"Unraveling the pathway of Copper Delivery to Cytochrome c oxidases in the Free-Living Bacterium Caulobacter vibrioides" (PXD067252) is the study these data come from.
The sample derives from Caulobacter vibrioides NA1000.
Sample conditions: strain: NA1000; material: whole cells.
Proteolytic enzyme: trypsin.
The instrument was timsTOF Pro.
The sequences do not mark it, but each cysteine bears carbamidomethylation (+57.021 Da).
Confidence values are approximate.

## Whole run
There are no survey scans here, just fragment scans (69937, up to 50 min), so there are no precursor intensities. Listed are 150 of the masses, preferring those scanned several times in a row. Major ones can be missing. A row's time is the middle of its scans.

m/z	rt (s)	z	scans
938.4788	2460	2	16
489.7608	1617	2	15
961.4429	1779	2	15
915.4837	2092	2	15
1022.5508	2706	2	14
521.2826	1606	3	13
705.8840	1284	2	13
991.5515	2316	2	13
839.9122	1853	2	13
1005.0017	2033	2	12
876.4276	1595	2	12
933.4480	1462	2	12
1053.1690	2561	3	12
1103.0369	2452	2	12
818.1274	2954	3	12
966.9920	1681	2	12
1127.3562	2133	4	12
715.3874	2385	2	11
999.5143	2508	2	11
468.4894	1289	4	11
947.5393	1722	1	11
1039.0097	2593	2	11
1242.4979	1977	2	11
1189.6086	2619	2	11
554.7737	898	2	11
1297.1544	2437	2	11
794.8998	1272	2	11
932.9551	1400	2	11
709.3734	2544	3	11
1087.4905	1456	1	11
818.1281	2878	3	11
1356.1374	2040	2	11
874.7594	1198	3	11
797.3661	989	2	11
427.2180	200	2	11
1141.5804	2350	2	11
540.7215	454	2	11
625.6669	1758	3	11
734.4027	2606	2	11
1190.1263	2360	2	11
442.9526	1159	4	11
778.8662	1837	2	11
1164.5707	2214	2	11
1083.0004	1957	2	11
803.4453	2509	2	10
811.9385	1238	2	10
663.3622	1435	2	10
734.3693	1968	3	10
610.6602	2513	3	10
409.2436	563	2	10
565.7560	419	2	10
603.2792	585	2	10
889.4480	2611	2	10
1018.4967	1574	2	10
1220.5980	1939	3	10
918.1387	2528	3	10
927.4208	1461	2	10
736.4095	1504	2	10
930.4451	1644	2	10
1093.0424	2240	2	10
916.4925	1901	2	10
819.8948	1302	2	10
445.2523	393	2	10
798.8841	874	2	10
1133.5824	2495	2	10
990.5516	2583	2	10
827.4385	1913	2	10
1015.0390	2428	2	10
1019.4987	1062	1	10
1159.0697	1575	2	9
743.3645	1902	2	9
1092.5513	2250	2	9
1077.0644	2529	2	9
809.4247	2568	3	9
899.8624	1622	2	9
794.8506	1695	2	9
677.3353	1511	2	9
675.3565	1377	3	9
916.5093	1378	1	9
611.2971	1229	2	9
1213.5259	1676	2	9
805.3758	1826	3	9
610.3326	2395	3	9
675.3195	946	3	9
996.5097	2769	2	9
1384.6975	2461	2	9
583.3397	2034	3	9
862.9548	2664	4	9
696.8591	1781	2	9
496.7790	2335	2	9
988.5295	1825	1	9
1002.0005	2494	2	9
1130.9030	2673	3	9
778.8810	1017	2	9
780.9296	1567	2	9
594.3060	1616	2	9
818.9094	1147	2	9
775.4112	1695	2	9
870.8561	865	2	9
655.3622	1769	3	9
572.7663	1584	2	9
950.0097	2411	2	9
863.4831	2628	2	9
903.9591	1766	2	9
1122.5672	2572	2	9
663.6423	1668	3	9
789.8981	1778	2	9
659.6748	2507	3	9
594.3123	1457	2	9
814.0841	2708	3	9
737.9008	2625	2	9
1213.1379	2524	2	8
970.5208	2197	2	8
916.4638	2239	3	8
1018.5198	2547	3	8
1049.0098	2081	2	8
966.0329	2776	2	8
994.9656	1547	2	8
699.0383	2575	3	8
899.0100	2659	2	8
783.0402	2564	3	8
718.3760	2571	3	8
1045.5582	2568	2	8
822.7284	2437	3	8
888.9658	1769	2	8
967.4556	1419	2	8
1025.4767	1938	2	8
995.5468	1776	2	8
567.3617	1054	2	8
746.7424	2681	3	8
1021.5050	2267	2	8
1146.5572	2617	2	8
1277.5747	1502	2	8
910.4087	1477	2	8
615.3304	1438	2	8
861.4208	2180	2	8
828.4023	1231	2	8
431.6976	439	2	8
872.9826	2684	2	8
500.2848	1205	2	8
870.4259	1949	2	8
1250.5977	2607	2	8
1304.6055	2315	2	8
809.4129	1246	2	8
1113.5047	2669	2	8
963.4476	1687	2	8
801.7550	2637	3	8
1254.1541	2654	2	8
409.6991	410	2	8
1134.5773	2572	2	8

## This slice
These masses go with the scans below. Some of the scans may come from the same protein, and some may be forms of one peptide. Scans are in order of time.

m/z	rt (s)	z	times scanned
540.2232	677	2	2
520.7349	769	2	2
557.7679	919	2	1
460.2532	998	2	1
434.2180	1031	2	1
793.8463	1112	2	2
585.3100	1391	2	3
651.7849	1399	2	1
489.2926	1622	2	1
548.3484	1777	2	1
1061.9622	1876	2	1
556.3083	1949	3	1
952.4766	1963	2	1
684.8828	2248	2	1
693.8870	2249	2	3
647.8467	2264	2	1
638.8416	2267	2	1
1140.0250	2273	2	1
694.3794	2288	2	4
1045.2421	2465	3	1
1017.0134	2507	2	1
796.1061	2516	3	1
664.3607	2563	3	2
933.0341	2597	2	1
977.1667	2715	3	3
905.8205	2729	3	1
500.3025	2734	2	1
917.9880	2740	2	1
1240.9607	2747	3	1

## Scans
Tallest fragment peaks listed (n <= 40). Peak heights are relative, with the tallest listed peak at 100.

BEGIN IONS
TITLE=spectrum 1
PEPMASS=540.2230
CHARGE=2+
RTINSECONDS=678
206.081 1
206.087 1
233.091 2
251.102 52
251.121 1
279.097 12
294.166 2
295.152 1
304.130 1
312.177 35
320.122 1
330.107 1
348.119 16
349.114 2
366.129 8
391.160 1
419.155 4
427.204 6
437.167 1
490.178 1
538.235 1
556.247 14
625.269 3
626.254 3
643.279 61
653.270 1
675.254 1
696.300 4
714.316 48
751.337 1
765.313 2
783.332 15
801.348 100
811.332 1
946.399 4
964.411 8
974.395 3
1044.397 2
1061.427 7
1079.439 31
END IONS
Fragment annotation:
ion	m/z
a2	251.102
b2	279.097
y2-H2O	294.166
y2-NH3	295.152
y2	312.177
b3-H2O	348.119
b3	366.129
b4-H2O	419.155
y3	427.204
b4	437.167
y4-H2O	538.235
y4	556.247
y5-H2O	625.269
y5-NH3	626.254
y5	643.279
y6-H2O	696.300
y6	714.316
y7-H2O	783.332
y7	801.348
y8-H2O	946.399
y8	964.411
prec	1079.439
Best candidate: DYSASEDHR [secure]
Protein: TonB-dependent outer membrane receptor (CCNA_01034, A0A0H3C8G9)

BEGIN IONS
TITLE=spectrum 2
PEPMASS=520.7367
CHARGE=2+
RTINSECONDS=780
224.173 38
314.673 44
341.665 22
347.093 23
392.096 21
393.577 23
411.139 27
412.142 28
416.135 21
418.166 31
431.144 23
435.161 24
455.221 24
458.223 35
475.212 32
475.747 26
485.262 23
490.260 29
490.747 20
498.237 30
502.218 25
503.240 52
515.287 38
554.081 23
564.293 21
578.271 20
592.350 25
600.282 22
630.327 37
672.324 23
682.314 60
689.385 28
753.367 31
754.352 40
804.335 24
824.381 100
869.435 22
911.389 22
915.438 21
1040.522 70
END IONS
Fragment annotation:
ion	m/z
y5(2+)	341.665
y4-NH3	502.218
y5	682.314
y6	753.367
y7	824.381
Best candidate: ESAAYNTER [probable]
Protein: 17 kDa surface antigen (osrP, A0A0H3C4U7)

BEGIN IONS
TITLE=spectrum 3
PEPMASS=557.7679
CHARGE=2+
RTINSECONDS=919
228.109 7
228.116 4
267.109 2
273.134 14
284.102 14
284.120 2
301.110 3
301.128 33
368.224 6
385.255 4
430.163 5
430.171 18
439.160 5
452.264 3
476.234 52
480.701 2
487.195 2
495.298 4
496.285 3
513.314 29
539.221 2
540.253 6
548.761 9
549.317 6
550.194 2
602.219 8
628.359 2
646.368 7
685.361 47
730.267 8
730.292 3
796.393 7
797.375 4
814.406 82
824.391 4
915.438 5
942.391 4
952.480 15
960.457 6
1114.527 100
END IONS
Fragment annotation:
ion	m/z
int HE	267.109
a2	273.134
b2	301.128
y3-NH3	368.224
y3	385.255
b3	430.171
y8(2+)	476.234
b4	487.195
y4-NH3	496.285
y4	513.314
prec-H2O(2+)	548.761
b5	602.219
y6	685.361
y7-H2O	796.393
y7-NH3	797.375
y7	814.406
prec	1114.527
Best candidate: YHEGDQPLR [secure]
Protein: DUF2272 domain-containing protein (CCNA_02831, A0A0H3CA37)

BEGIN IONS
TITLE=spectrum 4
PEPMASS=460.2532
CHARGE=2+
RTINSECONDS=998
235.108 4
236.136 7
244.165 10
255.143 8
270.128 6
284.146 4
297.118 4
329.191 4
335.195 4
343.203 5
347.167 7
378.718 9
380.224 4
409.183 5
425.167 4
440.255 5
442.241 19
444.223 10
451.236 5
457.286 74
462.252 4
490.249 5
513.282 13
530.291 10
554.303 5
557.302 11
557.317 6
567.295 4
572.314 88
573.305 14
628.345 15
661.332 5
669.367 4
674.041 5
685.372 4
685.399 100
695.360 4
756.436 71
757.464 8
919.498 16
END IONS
Fragment annotation:
ion	m/z
b2	235.108
y2	244.165
y6(2+)	343.203
y7(2+)	378.718
int LDGR	442.241
y4	457.286
y5-H2O	554.303
y5	572.314
y6	685.399
y7	756.436
prec	919.498
Best candidate: YALDGRPK [secure]
Protein: Diacylglycerol kinase related protein (CCNA_03670, A0A0H3CCS9)

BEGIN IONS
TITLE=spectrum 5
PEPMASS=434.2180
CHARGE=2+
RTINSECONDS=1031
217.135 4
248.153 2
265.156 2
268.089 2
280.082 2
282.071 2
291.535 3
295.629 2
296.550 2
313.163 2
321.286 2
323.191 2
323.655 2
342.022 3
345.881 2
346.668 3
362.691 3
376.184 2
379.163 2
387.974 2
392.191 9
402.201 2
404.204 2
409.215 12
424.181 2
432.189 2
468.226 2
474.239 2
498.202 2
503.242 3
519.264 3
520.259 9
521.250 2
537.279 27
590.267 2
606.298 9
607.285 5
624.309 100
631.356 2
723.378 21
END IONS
Fragment annotation:
ion	m/z
y3-NH3	392.191
int SVSQ	402.201
y3	409.215
y4-H2O	519.264
y4-NH3	520.259
y4	537.279
y5-H2O	606.298
y5-NH3	607.285
y5	624.309
y6	723.378
Best candidate: GSVSQSFR [secure]
Protein: TonB-dependent outer membrane receptor (CCNA_01034, A0A0H3C8G9)

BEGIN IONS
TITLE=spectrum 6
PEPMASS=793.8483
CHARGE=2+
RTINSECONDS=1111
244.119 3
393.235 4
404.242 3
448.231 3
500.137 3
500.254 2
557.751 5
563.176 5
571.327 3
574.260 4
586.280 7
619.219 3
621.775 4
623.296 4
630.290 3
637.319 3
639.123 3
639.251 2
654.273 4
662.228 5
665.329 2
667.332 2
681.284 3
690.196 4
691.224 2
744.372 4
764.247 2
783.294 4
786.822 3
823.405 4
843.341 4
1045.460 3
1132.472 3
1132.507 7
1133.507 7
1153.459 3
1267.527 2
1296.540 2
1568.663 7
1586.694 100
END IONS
Fragment annotation:
ion	m/z
y9-H2O(2+)	557.751
y5	665.329
y8	1045.460
y9	1132.507
y9+i	1133.507
prec	1586.694
Best candidate: GAYYSHDQTEPYR [probable]
Protein: 17 kDa surface antigen (osrP, A0A0H3C4U7)

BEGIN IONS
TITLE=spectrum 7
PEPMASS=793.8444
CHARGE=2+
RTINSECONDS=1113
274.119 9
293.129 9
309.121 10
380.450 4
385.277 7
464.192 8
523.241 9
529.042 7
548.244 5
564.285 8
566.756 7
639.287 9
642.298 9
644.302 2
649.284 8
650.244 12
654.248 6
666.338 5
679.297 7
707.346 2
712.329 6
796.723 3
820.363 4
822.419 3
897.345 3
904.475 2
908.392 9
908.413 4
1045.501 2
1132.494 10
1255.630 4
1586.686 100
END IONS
Fragment annotation:
ion	m/z
b3-H2O	274.119
y8(2+)	523.241
y9(2+)	566.756
y10-H2O(2+)	639.287
y7	908.413
prec	1586.686
Best candidate: GAYYSHDQTEPYR [probable]
Protein: 17 kDa surface antigen (osrP, A0A0H3C4U7)

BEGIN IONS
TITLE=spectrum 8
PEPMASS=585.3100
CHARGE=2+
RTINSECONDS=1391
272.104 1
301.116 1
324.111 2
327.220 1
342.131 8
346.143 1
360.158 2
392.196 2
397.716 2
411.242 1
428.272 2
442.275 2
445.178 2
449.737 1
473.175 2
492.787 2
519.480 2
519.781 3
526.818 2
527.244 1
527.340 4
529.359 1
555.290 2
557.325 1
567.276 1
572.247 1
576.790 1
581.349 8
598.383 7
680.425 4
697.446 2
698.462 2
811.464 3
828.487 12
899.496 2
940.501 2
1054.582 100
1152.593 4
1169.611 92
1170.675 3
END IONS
Fragment annotation:
ion	m/z
b3	342.131
int EMV	360.158
y3-NH3	411.242
y3	428.272
a4	445.178
b4	473.175
y4	527.340
prec-NH3(2+)	576.790
y5-NH3	581.349
y5	598.383
y6-NH3	680.425
y6	697.446
y7-NH3	811.464
y7	828.487
y8-NH3	940.501
y9	1054.582
prec	1169.611
Best candidate: DPEMVAVRPR [secure]
Protein: Cell division protein FtsQ (ftsQ, B8H082)

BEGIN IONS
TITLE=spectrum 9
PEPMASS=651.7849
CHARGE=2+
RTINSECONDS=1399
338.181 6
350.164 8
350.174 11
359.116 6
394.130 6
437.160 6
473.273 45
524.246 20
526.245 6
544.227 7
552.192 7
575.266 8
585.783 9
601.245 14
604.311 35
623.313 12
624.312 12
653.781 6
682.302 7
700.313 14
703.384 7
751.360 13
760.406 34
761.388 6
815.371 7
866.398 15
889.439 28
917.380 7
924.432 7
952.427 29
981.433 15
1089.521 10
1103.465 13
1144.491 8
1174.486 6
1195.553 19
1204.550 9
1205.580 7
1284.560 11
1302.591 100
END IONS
Fragment annotation:
ion	m/z
y2	338.181
b4	437.160
y4	524.246
b5	552.192
y5	623.313
y7	866.398
y8	981.433
y9	1144.491
Best candidate: ASYDDQVADYR [secure]
Protein: 17 kDa surface antigen (osrP, A0A0H3C4U7)

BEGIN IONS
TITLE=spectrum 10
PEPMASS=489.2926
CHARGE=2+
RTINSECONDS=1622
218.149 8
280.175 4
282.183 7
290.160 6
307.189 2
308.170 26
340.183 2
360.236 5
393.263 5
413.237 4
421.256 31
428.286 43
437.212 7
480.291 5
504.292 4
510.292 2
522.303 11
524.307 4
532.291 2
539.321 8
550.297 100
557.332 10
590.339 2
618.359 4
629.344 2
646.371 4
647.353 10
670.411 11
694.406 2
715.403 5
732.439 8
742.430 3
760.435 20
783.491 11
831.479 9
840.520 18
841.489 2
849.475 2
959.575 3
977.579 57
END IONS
Fragment annotation:
ion	m/z
y2	218.149
a3	280.175
int PLA	282.183
b3-H2O	290.160
b3	308.170
a4	393.263
int GLIE	413.237
b4	421.256
y4	428.286
prec-H2O(2+)	480.291
a5	522.303
b5-H2O	532.291
y5-H2O	539.321
b5	550.297
y5	557.332
b6-H2O	629.344
b6	647.353
y6	670.411
a7	732.439
b7-H2O	742.430
b7	760.435
y7	783.491
b8	831.479
y8	840.520
prec	977.579
Best candidate: HGLIEPLAK [secure]
Protein: Single-stranded-DNA-specific exonuclease RecJ (recJ, A0A0H3C6L4)

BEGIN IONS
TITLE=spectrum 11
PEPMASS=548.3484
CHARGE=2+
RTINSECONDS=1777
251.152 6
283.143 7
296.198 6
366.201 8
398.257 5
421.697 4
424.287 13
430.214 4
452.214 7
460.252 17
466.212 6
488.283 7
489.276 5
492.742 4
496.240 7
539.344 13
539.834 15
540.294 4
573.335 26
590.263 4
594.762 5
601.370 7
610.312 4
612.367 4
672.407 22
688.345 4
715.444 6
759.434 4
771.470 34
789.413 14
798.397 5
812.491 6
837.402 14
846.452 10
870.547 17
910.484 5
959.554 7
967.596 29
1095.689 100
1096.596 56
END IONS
Fragment annotation:
ion	m/z
int PVV	296.198
b4	424.287
y4	460.252
prec-H2O(2+)	539.344
prec-NH3(2+)	539.834
y5	573.335
y6	672.407
y7	771.470
y8	870.547
y9	967.596
prec	1095.689
Best candidate: KPVVVIGIDR [secure]
Protein: Single-stranded-DNA-specific exonuclease RecJ (recJ, A0A0H3C6L4)

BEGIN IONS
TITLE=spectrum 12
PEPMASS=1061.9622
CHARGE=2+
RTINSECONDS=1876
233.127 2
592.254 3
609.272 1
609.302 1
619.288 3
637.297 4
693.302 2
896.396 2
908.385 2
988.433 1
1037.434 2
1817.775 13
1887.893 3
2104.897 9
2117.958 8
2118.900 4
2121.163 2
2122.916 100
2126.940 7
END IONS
Fragment annotation:
ion	m/z
y5	592.254
a6	609.302
b6-H2O	619.288
b6	637.297
y6	693.302
b9-H2O	896.396
y8	908.385
y19(2+)	988.433
y17	1817.775
prec	2122.916
Best candidate: FGTPYAGGYSVDTNTGAECR [probable]
Protein: 17 kDa surface antigen (osrP, A0A0H3C4U7)

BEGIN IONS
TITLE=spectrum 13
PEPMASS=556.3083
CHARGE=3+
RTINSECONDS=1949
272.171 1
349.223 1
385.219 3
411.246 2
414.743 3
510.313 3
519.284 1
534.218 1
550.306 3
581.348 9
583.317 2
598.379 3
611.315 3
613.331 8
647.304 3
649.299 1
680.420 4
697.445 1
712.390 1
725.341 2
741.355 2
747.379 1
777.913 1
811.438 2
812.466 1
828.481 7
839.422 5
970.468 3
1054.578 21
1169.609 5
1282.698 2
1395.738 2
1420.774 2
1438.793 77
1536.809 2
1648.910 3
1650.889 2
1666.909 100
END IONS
Against scan 8, this peptide measures about 497.30 Da heavier. The peaks in common include that scan's y5, y6, y7 and y9. Moved by the same mass: that scan's b3 to 839.422 (b7 here), b4 to 970.468 (b8 here).
Fragment annotation:
ion	m/z
y2	272.171
y6(2+)	349.223
int DLR	385.219
y3-NH3	411.246
y7(2+)	414.743
y4-NH3	510.313
y9-NH3(2+)	519.284
prec-H2O(3+)	550.306
y5-NH3	581.348
y5	598.379
b11-H2O(2+)	611.315
b5	613.331
y6-NH3	680.420
y6	697.445
y7	828.481
b7	839.422
b8	970.468
y9	1054.578
y10	1169.609
b12	1395.738
y12-H2O	1420.774
y12	1438.793
y13-NH3	1536.809
prec	1666.909
Best candidate: IDLRDPEMVAVRPR [secure]
Protein: Cell division protein FtsQ (ftsQ, B8H082)

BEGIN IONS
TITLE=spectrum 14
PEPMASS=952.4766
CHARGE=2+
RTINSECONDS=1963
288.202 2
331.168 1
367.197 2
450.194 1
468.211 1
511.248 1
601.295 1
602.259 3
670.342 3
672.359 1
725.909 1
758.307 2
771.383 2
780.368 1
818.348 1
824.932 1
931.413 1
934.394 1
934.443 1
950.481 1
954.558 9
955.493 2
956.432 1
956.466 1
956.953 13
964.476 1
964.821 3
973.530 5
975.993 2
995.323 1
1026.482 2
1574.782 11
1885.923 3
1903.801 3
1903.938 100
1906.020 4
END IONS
Fragment annotation:
ion	m/z
y2	288.202
b5-NH3	511.248
b7	670.342
b8	771.383
b9	931.413
y9	973.530
y15	1574.782
prec	1903.938
Best candidate: IN[+0.9840]TPTAATCPSASTIEIR [favoured]
Protein: TonB-dependent outer membrane receptor (CCNA_01034, A0A0H3C8G9), if the peptide is right

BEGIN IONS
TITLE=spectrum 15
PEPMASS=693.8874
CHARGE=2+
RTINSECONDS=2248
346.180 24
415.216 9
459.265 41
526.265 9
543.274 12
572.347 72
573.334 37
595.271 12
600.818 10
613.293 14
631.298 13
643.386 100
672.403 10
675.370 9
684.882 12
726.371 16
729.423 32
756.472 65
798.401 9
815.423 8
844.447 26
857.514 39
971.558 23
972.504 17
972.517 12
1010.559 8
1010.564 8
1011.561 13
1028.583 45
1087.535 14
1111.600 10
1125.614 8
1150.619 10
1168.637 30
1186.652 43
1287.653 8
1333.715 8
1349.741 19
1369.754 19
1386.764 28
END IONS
Fragment annotation:
ion	m/z
y3	346.180
y4	459.265
y5	572.347
b7-H2O	613.293
b7	631.298
y6	643.386
prec-H2O(2+)	684.882
b8-H2O	726.371
y7	756.472
b9-NH3	798.401
b9	815.423
y8	857.514
y9	971.558
y10-H2O	1010.564
y10-NH3	1011.561
y10	1028.583
y11-H2O	1111.600
y12-H2O	1168.637
y12	1186.652
prec	1386.764
Best candidate: SLGTGNTLALLNGR [secure]
Protein: TonB-dependent outer membrane receptor (CCNA_01034, A0A0H3C8G9)

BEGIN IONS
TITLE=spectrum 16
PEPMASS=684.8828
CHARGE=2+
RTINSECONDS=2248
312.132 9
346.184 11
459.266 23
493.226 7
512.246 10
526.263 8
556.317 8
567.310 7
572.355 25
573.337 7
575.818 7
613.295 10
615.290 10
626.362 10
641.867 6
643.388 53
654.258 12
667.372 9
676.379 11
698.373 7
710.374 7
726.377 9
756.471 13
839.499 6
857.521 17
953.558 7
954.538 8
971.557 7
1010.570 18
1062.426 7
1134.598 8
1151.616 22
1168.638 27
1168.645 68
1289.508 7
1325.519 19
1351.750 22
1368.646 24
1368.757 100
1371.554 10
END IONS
Fragment annotation:
ion	m/z
int GT[-18.0106]GN	312.132
y3	346.184
y4	459.266
b6	512.246
y11(2+)	556.317
y5	572.355
y12-H2O(2+)	575.818
b7	613.295
y6-NH3	626.362
y6	643.388
prec-NH3(2+)	676.379
b8	726.377
y7	756.471
y8-H2O	839.499
y8	857.521
y9-H2O	953.558
y9-NH3	954.538
y9	971.557
y10-H2O	1010.570
y12-NH3	1151.616
y12	1168.645
prec	1368.757
Best candidate: SLGT[-18.0106]GNTLALLNGR [outside chance]; else SLGTGNT[-18.0106]LALLNGR [outside chance]
The doubt is over which residue is modified.
Protein: TonB-dependent outer membrane receptor (CCNA_01034, A0A0H3C8G9), if the peptide is right

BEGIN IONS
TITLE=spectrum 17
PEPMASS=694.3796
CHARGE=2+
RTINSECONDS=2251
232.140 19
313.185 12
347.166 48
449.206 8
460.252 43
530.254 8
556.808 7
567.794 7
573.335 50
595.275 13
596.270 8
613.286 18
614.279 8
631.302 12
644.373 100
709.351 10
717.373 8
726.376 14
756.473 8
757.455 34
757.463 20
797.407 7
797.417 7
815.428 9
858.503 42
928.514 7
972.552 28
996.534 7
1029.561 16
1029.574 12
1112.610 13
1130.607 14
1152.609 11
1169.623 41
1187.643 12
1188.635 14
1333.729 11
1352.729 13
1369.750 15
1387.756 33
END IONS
Compared with scan 15, this peptide measures about 0.98 Da heavier. Recurring here: that scan's b7 and b9. Moved by the same mass: that scan's y3 to 347.166, y4 to 460.252, y5 to 573.335, y6 to 644.373, y7 to 757.455.
Fragment annotation:
ion	m/z
y2	232.140
y3	347.166
y4	460.252
b6	530.254
y11-H2O(2+)	556.808
y5	573.335
b7-H2O	613.286
b7-NH3	614.279
b7	631.302
y6	644.373
b8-H2O	726.376
y7	757.455
b9-H2O	797.417
b9	815.428
y8	858.503
b10	928.514
y9	972.552
y10	1029.574
y11-H2O	1112.610
y11	1130.607
y12-H2O	1169.623
y12	1187.643
prec	1387.756
Best candidate: SLGTGNTLALLN[+0.9840]GR [secure]
Protein: TonB-dependent outer membrane receptor (CCNA_01034, A0A0H3C8G9)

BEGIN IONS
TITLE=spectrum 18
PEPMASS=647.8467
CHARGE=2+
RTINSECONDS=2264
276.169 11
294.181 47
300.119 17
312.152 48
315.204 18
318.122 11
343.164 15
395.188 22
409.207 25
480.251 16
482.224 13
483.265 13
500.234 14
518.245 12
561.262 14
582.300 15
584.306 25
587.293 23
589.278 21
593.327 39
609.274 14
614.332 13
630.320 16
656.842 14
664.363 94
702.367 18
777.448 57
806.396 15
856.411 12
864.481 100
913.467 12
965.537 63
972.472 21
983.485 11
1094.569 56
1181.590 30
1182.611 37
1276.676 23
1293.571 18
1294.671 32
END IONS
Fragment annotation:
ion	m/z
y2-H2O	276.169
y2	294.181
b3-H2O	312.152
y3	409.207
y4	480.251
y9(2+)	483.265
b5-H2O	500.234
b5	518.245
y11-H2O(2+)	582.300
y5	593.327
y6	664.363
b7	702.367
y7	777.448
y8	864.481
y9	965.537
y10	1094.569
y11	1181.590
Best candidate: ISETSLALADFK [secure]
Protein: TonB-dependent outer membrane receptor (CCNA_01034, A0A0H3C8G9)

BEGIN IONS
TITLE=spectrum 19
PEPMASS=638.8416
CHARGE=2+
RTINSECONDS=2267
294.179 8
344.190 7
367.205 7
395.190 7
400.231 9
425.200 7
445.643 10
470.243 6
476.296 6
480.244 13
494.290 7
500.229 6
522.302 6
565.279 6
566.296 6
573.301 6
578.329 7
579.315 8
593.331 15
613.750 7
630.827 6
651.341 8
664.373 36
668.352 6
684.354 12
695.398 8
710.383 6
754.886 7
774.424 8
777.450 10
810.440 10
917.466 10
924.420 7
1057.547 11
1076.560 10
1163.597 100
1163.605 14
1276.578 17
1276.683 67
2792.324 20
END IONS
Fragment annotation:
ion	m/z
y2	294.179
b4-H2O	395.190
y4	480.244
b5	500.229
y11-H2O(2+)	573.301
y5	593.331
y6	664.373
b7	684.354
y7	777.450
y10	1076.560
y11	1163.597
prec	1276.683
Best candidate: ISET[-18.0106]SLALADFK [uncertain]; else IS[-18.0106]ETSLALADFK [outside chance]; else ISE[-18.0106]TSLALADFK [outside chance]
The doubt is over which residue is modified.
Protein: TonB-dependent outer membrane receptor (CCNA_01034, A0A0H3C8G9)

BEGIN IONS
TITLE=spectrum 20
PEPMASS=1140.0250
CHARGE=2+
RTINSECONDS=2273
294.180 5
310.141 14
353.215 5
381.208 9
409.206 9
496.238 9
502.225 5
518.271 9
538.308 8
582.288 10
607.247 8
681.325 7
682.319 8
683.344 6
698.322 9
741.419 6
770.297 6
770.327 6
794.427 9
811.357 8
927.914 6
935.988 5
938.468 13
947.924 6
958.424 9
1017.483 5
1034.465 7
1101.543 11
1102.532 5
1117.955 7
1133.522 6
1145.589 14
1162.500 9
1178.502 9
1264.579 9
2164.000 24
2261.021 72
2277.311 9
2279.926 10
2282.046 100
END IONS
Fragment annotation:
ion	m/z
int PPV	294.180
b3	310.141
b4	409.206
b5	496.238
y5	518.271
int PPVSSN	582.288
y6	681.325
y7	794.427
b8	811.357
y9	938.468
b9	958.424
y10	1101.543
b11	1178.502
y11	1264.579
y20	2164.000
Best candidate: DPPVSSNNFGYYGSLYNATGR [secure]
Protein: TonB-dependent outer membrane receptor (CCNA_01034, A0A0H3C8G9)

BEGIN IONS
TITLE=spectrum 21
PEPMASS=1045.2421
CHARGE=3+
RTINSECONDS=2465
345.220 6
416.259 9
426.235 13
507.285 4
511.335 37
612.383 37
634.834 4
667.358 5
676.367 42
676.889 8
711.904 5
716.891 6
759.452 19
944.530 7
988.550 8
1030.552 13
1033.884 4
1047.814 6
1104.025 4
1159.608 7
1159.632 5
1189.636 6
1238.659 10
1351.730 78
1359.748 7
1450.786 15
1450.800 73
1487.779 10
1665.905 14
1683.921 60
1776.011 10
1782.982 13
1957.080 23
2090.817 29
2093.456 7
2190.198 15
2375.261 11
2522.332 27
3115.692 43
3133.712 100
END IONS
Fragment annotation:
ion	m/z
y3	345.220
y4	416.259
int PVQT	426.235
b5	511.335
y6	612.383
b13-H2O(2+)	667.358
b13(2+)	676.367
b14-H2O(2+)	716.891
y7	759.452
y9	944.530
y11	1159.632
b12	1238.659
b13	1351.730
y13	1359.748
b14	1450.800
y14	1487.779
y16-H2O	1665.905
y16	1683.921
y17	1782.982
b19-H2O	1957.080
b21	2190.198
b23	2375.261
b24	2522.332
prec	3133.712
Best candidate: RAVLAPGTQTENLVPVQTVNTNAFPVAGIR [probable]
Protein: TonB-dependent outer membrane receptor (CCNA_01034, A0A0H3C8G9)

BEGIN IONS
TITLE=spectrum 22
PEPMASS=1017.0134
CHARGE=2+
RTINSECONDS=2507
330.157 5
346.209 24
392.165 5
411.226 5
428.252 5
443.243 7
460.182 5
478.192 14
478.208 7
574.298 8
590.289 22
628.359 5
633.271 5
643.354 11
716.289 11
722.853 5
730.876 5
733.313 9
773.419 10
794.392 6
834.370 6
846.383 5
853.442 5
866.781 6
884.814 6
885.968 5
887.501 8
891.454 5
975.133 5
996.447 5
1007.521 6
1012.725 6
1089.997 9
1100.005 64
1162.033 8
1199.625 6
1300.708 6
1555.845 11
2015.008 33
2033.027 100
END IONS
Fragment annotation:
ion	m/z
y4	346.209
y5-NH3	428.252
b4-H2O	460.182
b4	478.192
b7-NH3	716.289
b7	733.313
y8	773.419
b8	834.370
y18(2+)	885.968
y13	1300.708
y16	1555.845
prec	2033.027
Best candidate: FDQSPSATEALLQ[+0.9840]QAVAAGK [uncertain]; else FDQSPSATEALLQQ[+0.9840]AVAAGK [outside chance]
The doubt is over which residue is modified.
Protein: TonB-dependent outer membrane receptor (CCNA_01034, A0A0H3C8G9)

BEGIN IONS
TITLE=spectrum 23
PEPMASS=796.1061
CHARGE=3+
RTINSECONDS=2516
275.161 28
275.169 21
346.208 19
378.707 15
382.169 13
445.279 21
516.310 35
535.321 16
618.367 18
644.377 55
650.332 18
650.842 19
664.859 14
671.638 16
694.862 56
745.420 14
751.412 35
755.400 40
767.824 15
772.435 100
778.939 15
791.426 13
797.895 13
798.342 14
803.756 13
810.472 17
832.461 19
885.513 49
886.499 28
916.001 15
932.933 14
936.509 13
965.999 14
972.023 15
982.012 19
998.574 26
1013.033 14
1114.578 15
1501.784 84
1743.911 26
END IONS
Fragment annotation:
ion	m/z
y3	275.169
y4	346.208
y5	445.279
y6	516.310
y11(2+)	535.321
y7	644.377
b12-H2O(2+)	650.332
b13(2+)	694.862
b6	745.420
b14(2+)	751.412
y8-NH3	755.400
y8	772.435
b7	832.461
y9	885.513
b14	1501.784
Best candidate: LLKFDQSPSATEALLQQAVAAGK [secure]
Protein: TonB-dependent outer membrane receptor (CCNA_01034, A0A0H3C8G9)

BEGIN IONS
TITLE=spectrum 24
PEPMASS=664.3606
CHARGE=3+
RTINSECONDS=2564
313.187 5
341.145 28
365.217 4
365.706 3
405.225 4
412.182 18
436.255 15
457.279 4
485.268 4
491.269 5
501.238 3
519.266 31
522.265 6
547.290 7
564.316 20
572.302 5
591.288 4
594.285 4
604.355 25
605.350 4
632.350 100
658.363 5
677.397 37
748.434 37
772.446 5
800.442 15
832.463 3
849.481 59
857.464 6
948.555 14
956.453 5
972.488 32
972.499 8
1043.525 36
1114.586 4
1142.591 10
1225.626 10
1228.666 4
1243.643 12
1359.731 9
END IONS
Fragment annotation:
ion	m/z
int ALQ	313.187
int PAGD	341.145
y3	365.217
b3	405.225
int PAGDA	412.182
y4	436.255
a4	491.269
b4	519.266
b10(2+)	522.265
y5-NH3	547.290
y5	564.316
a5	604.355
b5	632.350
prec-H2O(3+)	658.363
y6	677.397
y7	748.434
a7	772.446
b7	800.442
y8-NH3	832.463
y8	849.481
b8	857.464
y9	948.555
b9	972.488
b10	1043.525
b11	1142.591
b12-H2O	1225.626
b12	1243.643
y14	1359.731
Best candidate: RTFNIPAGDAVTALQAFAK [secure]
Protein: TonB-dependent outer membrane receptor (CCNA_01034, A0A0H3C8G9)

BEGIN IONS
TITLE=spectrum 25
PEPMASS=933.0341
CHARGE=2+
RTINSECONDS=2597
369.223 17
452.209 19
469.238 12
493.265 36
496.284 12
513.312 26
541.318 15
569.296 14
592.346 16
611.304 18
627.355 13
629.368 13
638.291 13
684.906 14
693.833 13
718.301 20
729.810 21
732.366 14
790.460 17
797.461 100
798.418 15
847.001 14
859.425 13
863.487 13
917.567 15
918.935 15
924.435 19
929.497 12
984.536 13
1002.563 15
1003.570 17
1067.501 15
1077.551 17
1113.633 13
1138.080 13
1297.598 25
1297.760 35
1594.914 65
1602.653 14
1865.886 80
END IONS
Fragment annotation:
ion	m/z
y5-NH3	496.284
y5	513.312
y11-NH3(2+)	592.346
y6	627.355
y13(2+)	684.906
y15(2+)	797.461
y16(2+)	847.001
b9	863.487
y9	1002.563
y9+i	1003.570
y12	1297.760
Best candidate: TAVPQAPVVYLVNPGLAR [probable]
Protein: Uncharacterized protein (CCNA_02781, A0A0H3CBG1)

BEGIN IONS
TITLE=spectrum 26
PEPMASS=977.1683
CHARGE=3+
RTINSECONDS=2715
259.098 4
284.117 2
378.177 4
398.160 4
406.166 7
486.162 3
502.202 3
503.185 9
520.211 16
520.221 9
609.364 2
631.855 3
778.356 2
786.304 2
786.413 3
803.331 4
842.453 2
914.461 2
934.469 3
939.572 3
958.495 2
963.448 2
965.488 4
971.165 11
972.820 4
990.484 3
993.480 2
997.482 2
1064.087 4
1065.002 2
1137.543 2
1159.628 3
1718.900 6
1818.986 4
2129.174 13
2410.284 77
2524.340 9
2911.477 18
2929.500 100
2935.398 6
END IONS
Fragment annotation:
ion	m/z
a4	378.177
b4	406.166
b5-H2O	502.202
b5-NH3	503.185
b5	520.211
b8-NH3	786.304
b8	803.331
prec-H2O(3+)	971.165
y21(2+)	1064.087
b21-NH3(2+)	1065.002
y17	1718.900
y24	2410.284
y25	2524.340
prec	2929.500
Best candidate: GSNFNPDAPVIVVAGDDWHPGVIGIVAGR [uncertain]; else GSNFNPDAPVLVVAGDDWHPGVIGIVAGR [outside chance]
I/L variants: identical fragment masses.
Protein: Single-stranded-DNA-specific exonuclease RecJ (recJ, A0A0H3C6L4), if the peptide is right

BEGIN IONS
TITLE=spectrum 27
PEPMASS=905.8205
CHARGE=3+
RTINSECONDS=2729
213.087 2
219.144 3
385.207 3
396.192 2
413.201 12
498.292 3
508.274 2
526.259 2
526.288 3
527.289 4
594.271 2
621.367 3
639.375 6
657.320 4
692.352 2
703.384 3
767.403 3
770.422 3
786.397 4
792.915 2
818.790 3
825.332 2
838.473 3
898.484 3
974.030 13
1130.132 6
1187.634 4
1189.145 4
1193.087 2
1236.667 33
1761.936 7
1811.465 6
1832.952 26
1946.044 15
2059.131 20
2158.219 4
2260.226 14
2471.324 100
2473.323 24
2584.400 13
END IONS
Fragment annotation:
ion	m/z
int PD	213.087
int PDTVL	526.288
y5-NH3	594.271
int PDTVLI	639.375
b6	657.320
y13(2+)	767.403
b7	770.422
y20(2+)	1130.132
y21(2+)	1187.634
y15	1761.936
y16	1832.952
y17	1946.044
y18	2059.131
y19	2158.219
y22	2471.324
y23	2584.400
Best candidate: MLPDTVLIAVEERPALAVWQNHGR [probable]
Protein: Cell division protein FtsQ (ftsQ, B8H082)

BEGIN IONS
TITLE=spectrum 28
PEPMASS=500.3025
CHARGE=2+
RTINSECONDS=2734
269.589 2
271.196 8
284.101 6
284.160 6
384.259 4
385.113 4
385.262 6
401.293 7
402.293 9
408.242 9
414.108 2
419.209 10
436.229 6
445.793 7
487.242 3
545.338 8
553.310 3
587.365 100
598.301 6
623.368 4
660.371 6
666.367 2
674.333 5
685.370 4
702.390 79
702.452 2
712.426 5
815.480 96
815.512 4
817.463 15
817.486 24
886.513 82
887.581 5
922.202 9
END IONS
Fragment annotation:
ion	m/z
y3-NH3	384.259
y6(2+)	408.242
y4	587.365
y5-NH3	685.370
y5	702.390
y6	815.480
y7	886.513
Best candidate: IALDWLLR [secure]
Protein: TonB-dependent outer membrane receptor (CCNA_01034, A0A0H3C8G9)

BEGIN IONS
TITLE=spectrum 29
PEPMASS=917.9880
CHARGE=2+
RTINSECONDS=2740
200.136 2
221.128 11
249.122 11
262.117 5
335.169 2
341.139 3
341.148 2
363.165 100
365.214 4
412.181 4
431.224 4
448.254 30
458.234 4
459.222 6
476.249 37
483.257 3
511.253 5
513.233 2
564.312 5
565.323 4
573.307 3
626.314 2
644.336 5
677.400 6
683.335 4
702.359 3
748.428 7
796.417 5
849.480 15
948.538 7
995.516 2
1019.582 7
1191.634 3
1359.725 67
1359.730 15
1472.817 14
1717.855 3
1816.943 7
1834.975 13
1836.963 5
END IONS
Against scan 24, this peptide measures about 156.10 Da lighter. The peaks in common include that scan's y3, y5, y6, y7, y8, y9 and y14. Shifted by that mass: scan 24's b3 to 249.122 (b2 here), b4 to 363.165 (b3 here), b5 to 476.249 (b4 here), b7 to 644.336 (b6 here).
Fragment annotation:
ion	m/z
a2	221.128
b2	249.122
int FN	262.117
a3	335.169
b3	363.165
y3	365.214
int PAGDA	412.181
a4	448.254
b4-H2O	458.234
b4-NH3	459.222
b4	476.249
int PAGDAV	511.253
y5	564.312
b5	573.307
b6	644.336
y6	677.400
y7	748.428
y8	849.480
y9	948.538
y10	1019.582
y12	1191.634
y14	1359.725
y15	1472.817
prec	1834.975
Best candidate: TFNIPAGDAVTALQAFAK [secure]
Protein: TonB-dependent outer membrane receptor (CCNA_01034, A0A0H3C8G9)

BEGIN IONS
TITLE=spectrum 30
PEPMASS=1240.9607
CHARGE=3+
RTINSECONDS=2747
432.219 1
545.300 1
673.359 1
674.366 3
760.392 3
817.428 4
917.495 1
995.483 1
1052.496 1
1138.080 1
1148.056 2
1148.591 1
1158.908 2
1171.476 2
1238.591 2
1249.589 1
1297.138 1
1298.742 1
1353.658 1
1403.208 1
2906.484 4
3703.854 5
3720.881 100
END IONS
Fragment annotation:
ion	m/z
y4	432.219
y5	545.300
y6	673.359
y7	760.392
y8	817.428
b10	1052.496
b26-H2O(2+)	1238.591
b27(2+)	1297.138
y13	1298.742
b28(2+)	1353.658
b29(2+)	1403.208
prec	3720.881
Best candidate: QAPAERPQSSGAGAGATSEEAQIVEAVIVVGSQIEGAR [probable]
Protein: TonB-dependent outer membrane receptor (CCNA_01034, A0A0H3C8G9)

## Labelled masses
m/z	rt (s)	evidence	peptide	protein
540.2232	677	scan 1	DYSASEDHR	TonB-dependent outer membrane receptor (A0A0H3C8G9)
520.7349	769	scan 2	ESAAYNTER	osrP
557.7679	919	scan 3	YHEGDQPLR	DUF2272 domain-containing protein (A0A0H3CA37)
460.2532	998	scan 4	YALDGRPK	Diacylglycerol kinase related protein (A0A0H3CCS9)
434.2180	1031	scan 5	GSVSQSFR	TonB-dependent outer membrane receptor (A0A0H3C8G9)
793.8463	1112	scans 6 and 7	GAYYSHDQTEPYR	osrP
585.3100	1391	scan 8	DPEMVAVRPR	ftsQ
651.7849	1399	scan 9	ASYDDQVADYR	osrP
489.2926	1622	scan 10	HGLIEPLAK	recJ
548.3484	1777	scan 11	KPVVVIGIDR	recJ
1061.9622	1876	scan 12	FGTPYAGGYSVDTNTGAECR	osrP
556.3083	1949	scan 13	IDLRDPEMVAVRPR	ftsQ
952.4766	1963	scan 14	IN[+0.9840]TPTAATCPSASTIEIR (uncertain)	TonB-dependent outer membrane receptor (A0A0H3C8G9), if the peptide is right
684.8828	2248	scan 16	SLGT[-18.0106]GNTLALLNGR (only a guess)	TonB-dependent outer membrane receptor (A0A0H3C8G9), if the peptide is right
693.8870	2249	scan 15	SLGTGNTLALLNGR	TonB-dependent outer membrane receptor (A0A0H3C8G9)
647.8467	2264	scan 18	ISETSLALADFK	TonB-dependent outer membrane receptor (A0A0H3C8G9)
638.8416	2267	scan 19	ISET[-18.0106]SLALADFK (site uncertain)	TonB-dependent outer membrane receptor (A0A0H3C8G9)
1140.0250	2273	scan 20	DPPVSSNNFGYYGSLYNATGR	TonB-dependent outer membrane receptor (A0A0H3C8G9)
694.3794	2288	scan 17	SLGTGNTLALLN[+0.9840]GR	TonB-dependent outer membrane receptor (A0A0H3C8G9)
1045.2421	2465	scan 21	RAVLAPGTQTENLVPVQTVNTNAFPVAGIR	TonB-dependent outer membrane receptor (A0A0H3C8G9)
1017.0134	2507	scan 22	FDQSPSATEALLQ[+0.9840]QAVAAGK (site uncertain)	TonB-dependent outer membrane receptor (A0A0H3C8G9)
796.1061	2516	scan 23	LLKFDQSPSATEALLQQAVAAGK	TonB-dependent outer membrane receptor (A0A0H3C8G9)
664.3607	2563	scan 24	RTFNIPAGDAVTALQAFAK	TonB-dependent outer membrane receptor (A0A0H3C8G9)
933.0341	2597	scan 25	TAVPQAPVVYLVNPGLAR	Uncharacterized protein (A0A0H3CBG1)
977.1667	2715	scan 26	GSNFNPDAPVIVVAGDDWHPGVIGIVAGR (only a guess)	recJ, if the peptide is right
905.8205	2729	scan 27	MLPDTVLIAVEERPALAVWQNHGR	ftsQ
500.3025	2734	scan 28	IALDWLLR	TonB-dependent outer membrane receptor (A0A0H3C8G9)
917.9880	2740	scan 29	TFNIPAGDAVTALQAFAK	TonB-dependent outer membrane receptor (A0A0H3C8G9)
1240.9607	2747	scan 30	QAPAERPQSSGAGAGATSEEAQIVEAVIVVGSQIEGAR	TonB-dependent outer membrane receptor (A0A0H3C8G9)

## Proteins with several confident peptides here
- Scans 1, 5, 15, 17, 18, 19, 20, 21, 22, 23, 24, 28, 29 and 30: 12 peptides of TonB-dependent outer membrane receptor (CCNA_01034, A0A0H3C8G9). These scans cover residues 34-52, 106-143, 204-247, 331-339, 627-638, 767-774, 873-880, 946-968 and 1064-1084 of its 1094 residues. Scans 14 and 16 may belong here too.
- Scans 2, 6, 7, 9 and 12: 4 peptides of 17 kDa surface antigen (osrP, A0A0H3C4U7). These scans cover residues 41-51, 98-106, 196-215 and 275-287 of its 332 residues.
- Scans 8, 13 and 27: 3 peptides of Cell division protein FtsQ (ftsQ, B8H082). These scans cover residues 150-173 and 276-289 of its 302 residues.
- Scans 10 and 11: 2 peptides of Single-stranded-DNA-specific exonuclease RecJ (recJ, A0A0H3C6L4). These scans cover residues 43-51 and 405-414 of its 606 residues. Scan 26 may belong here too.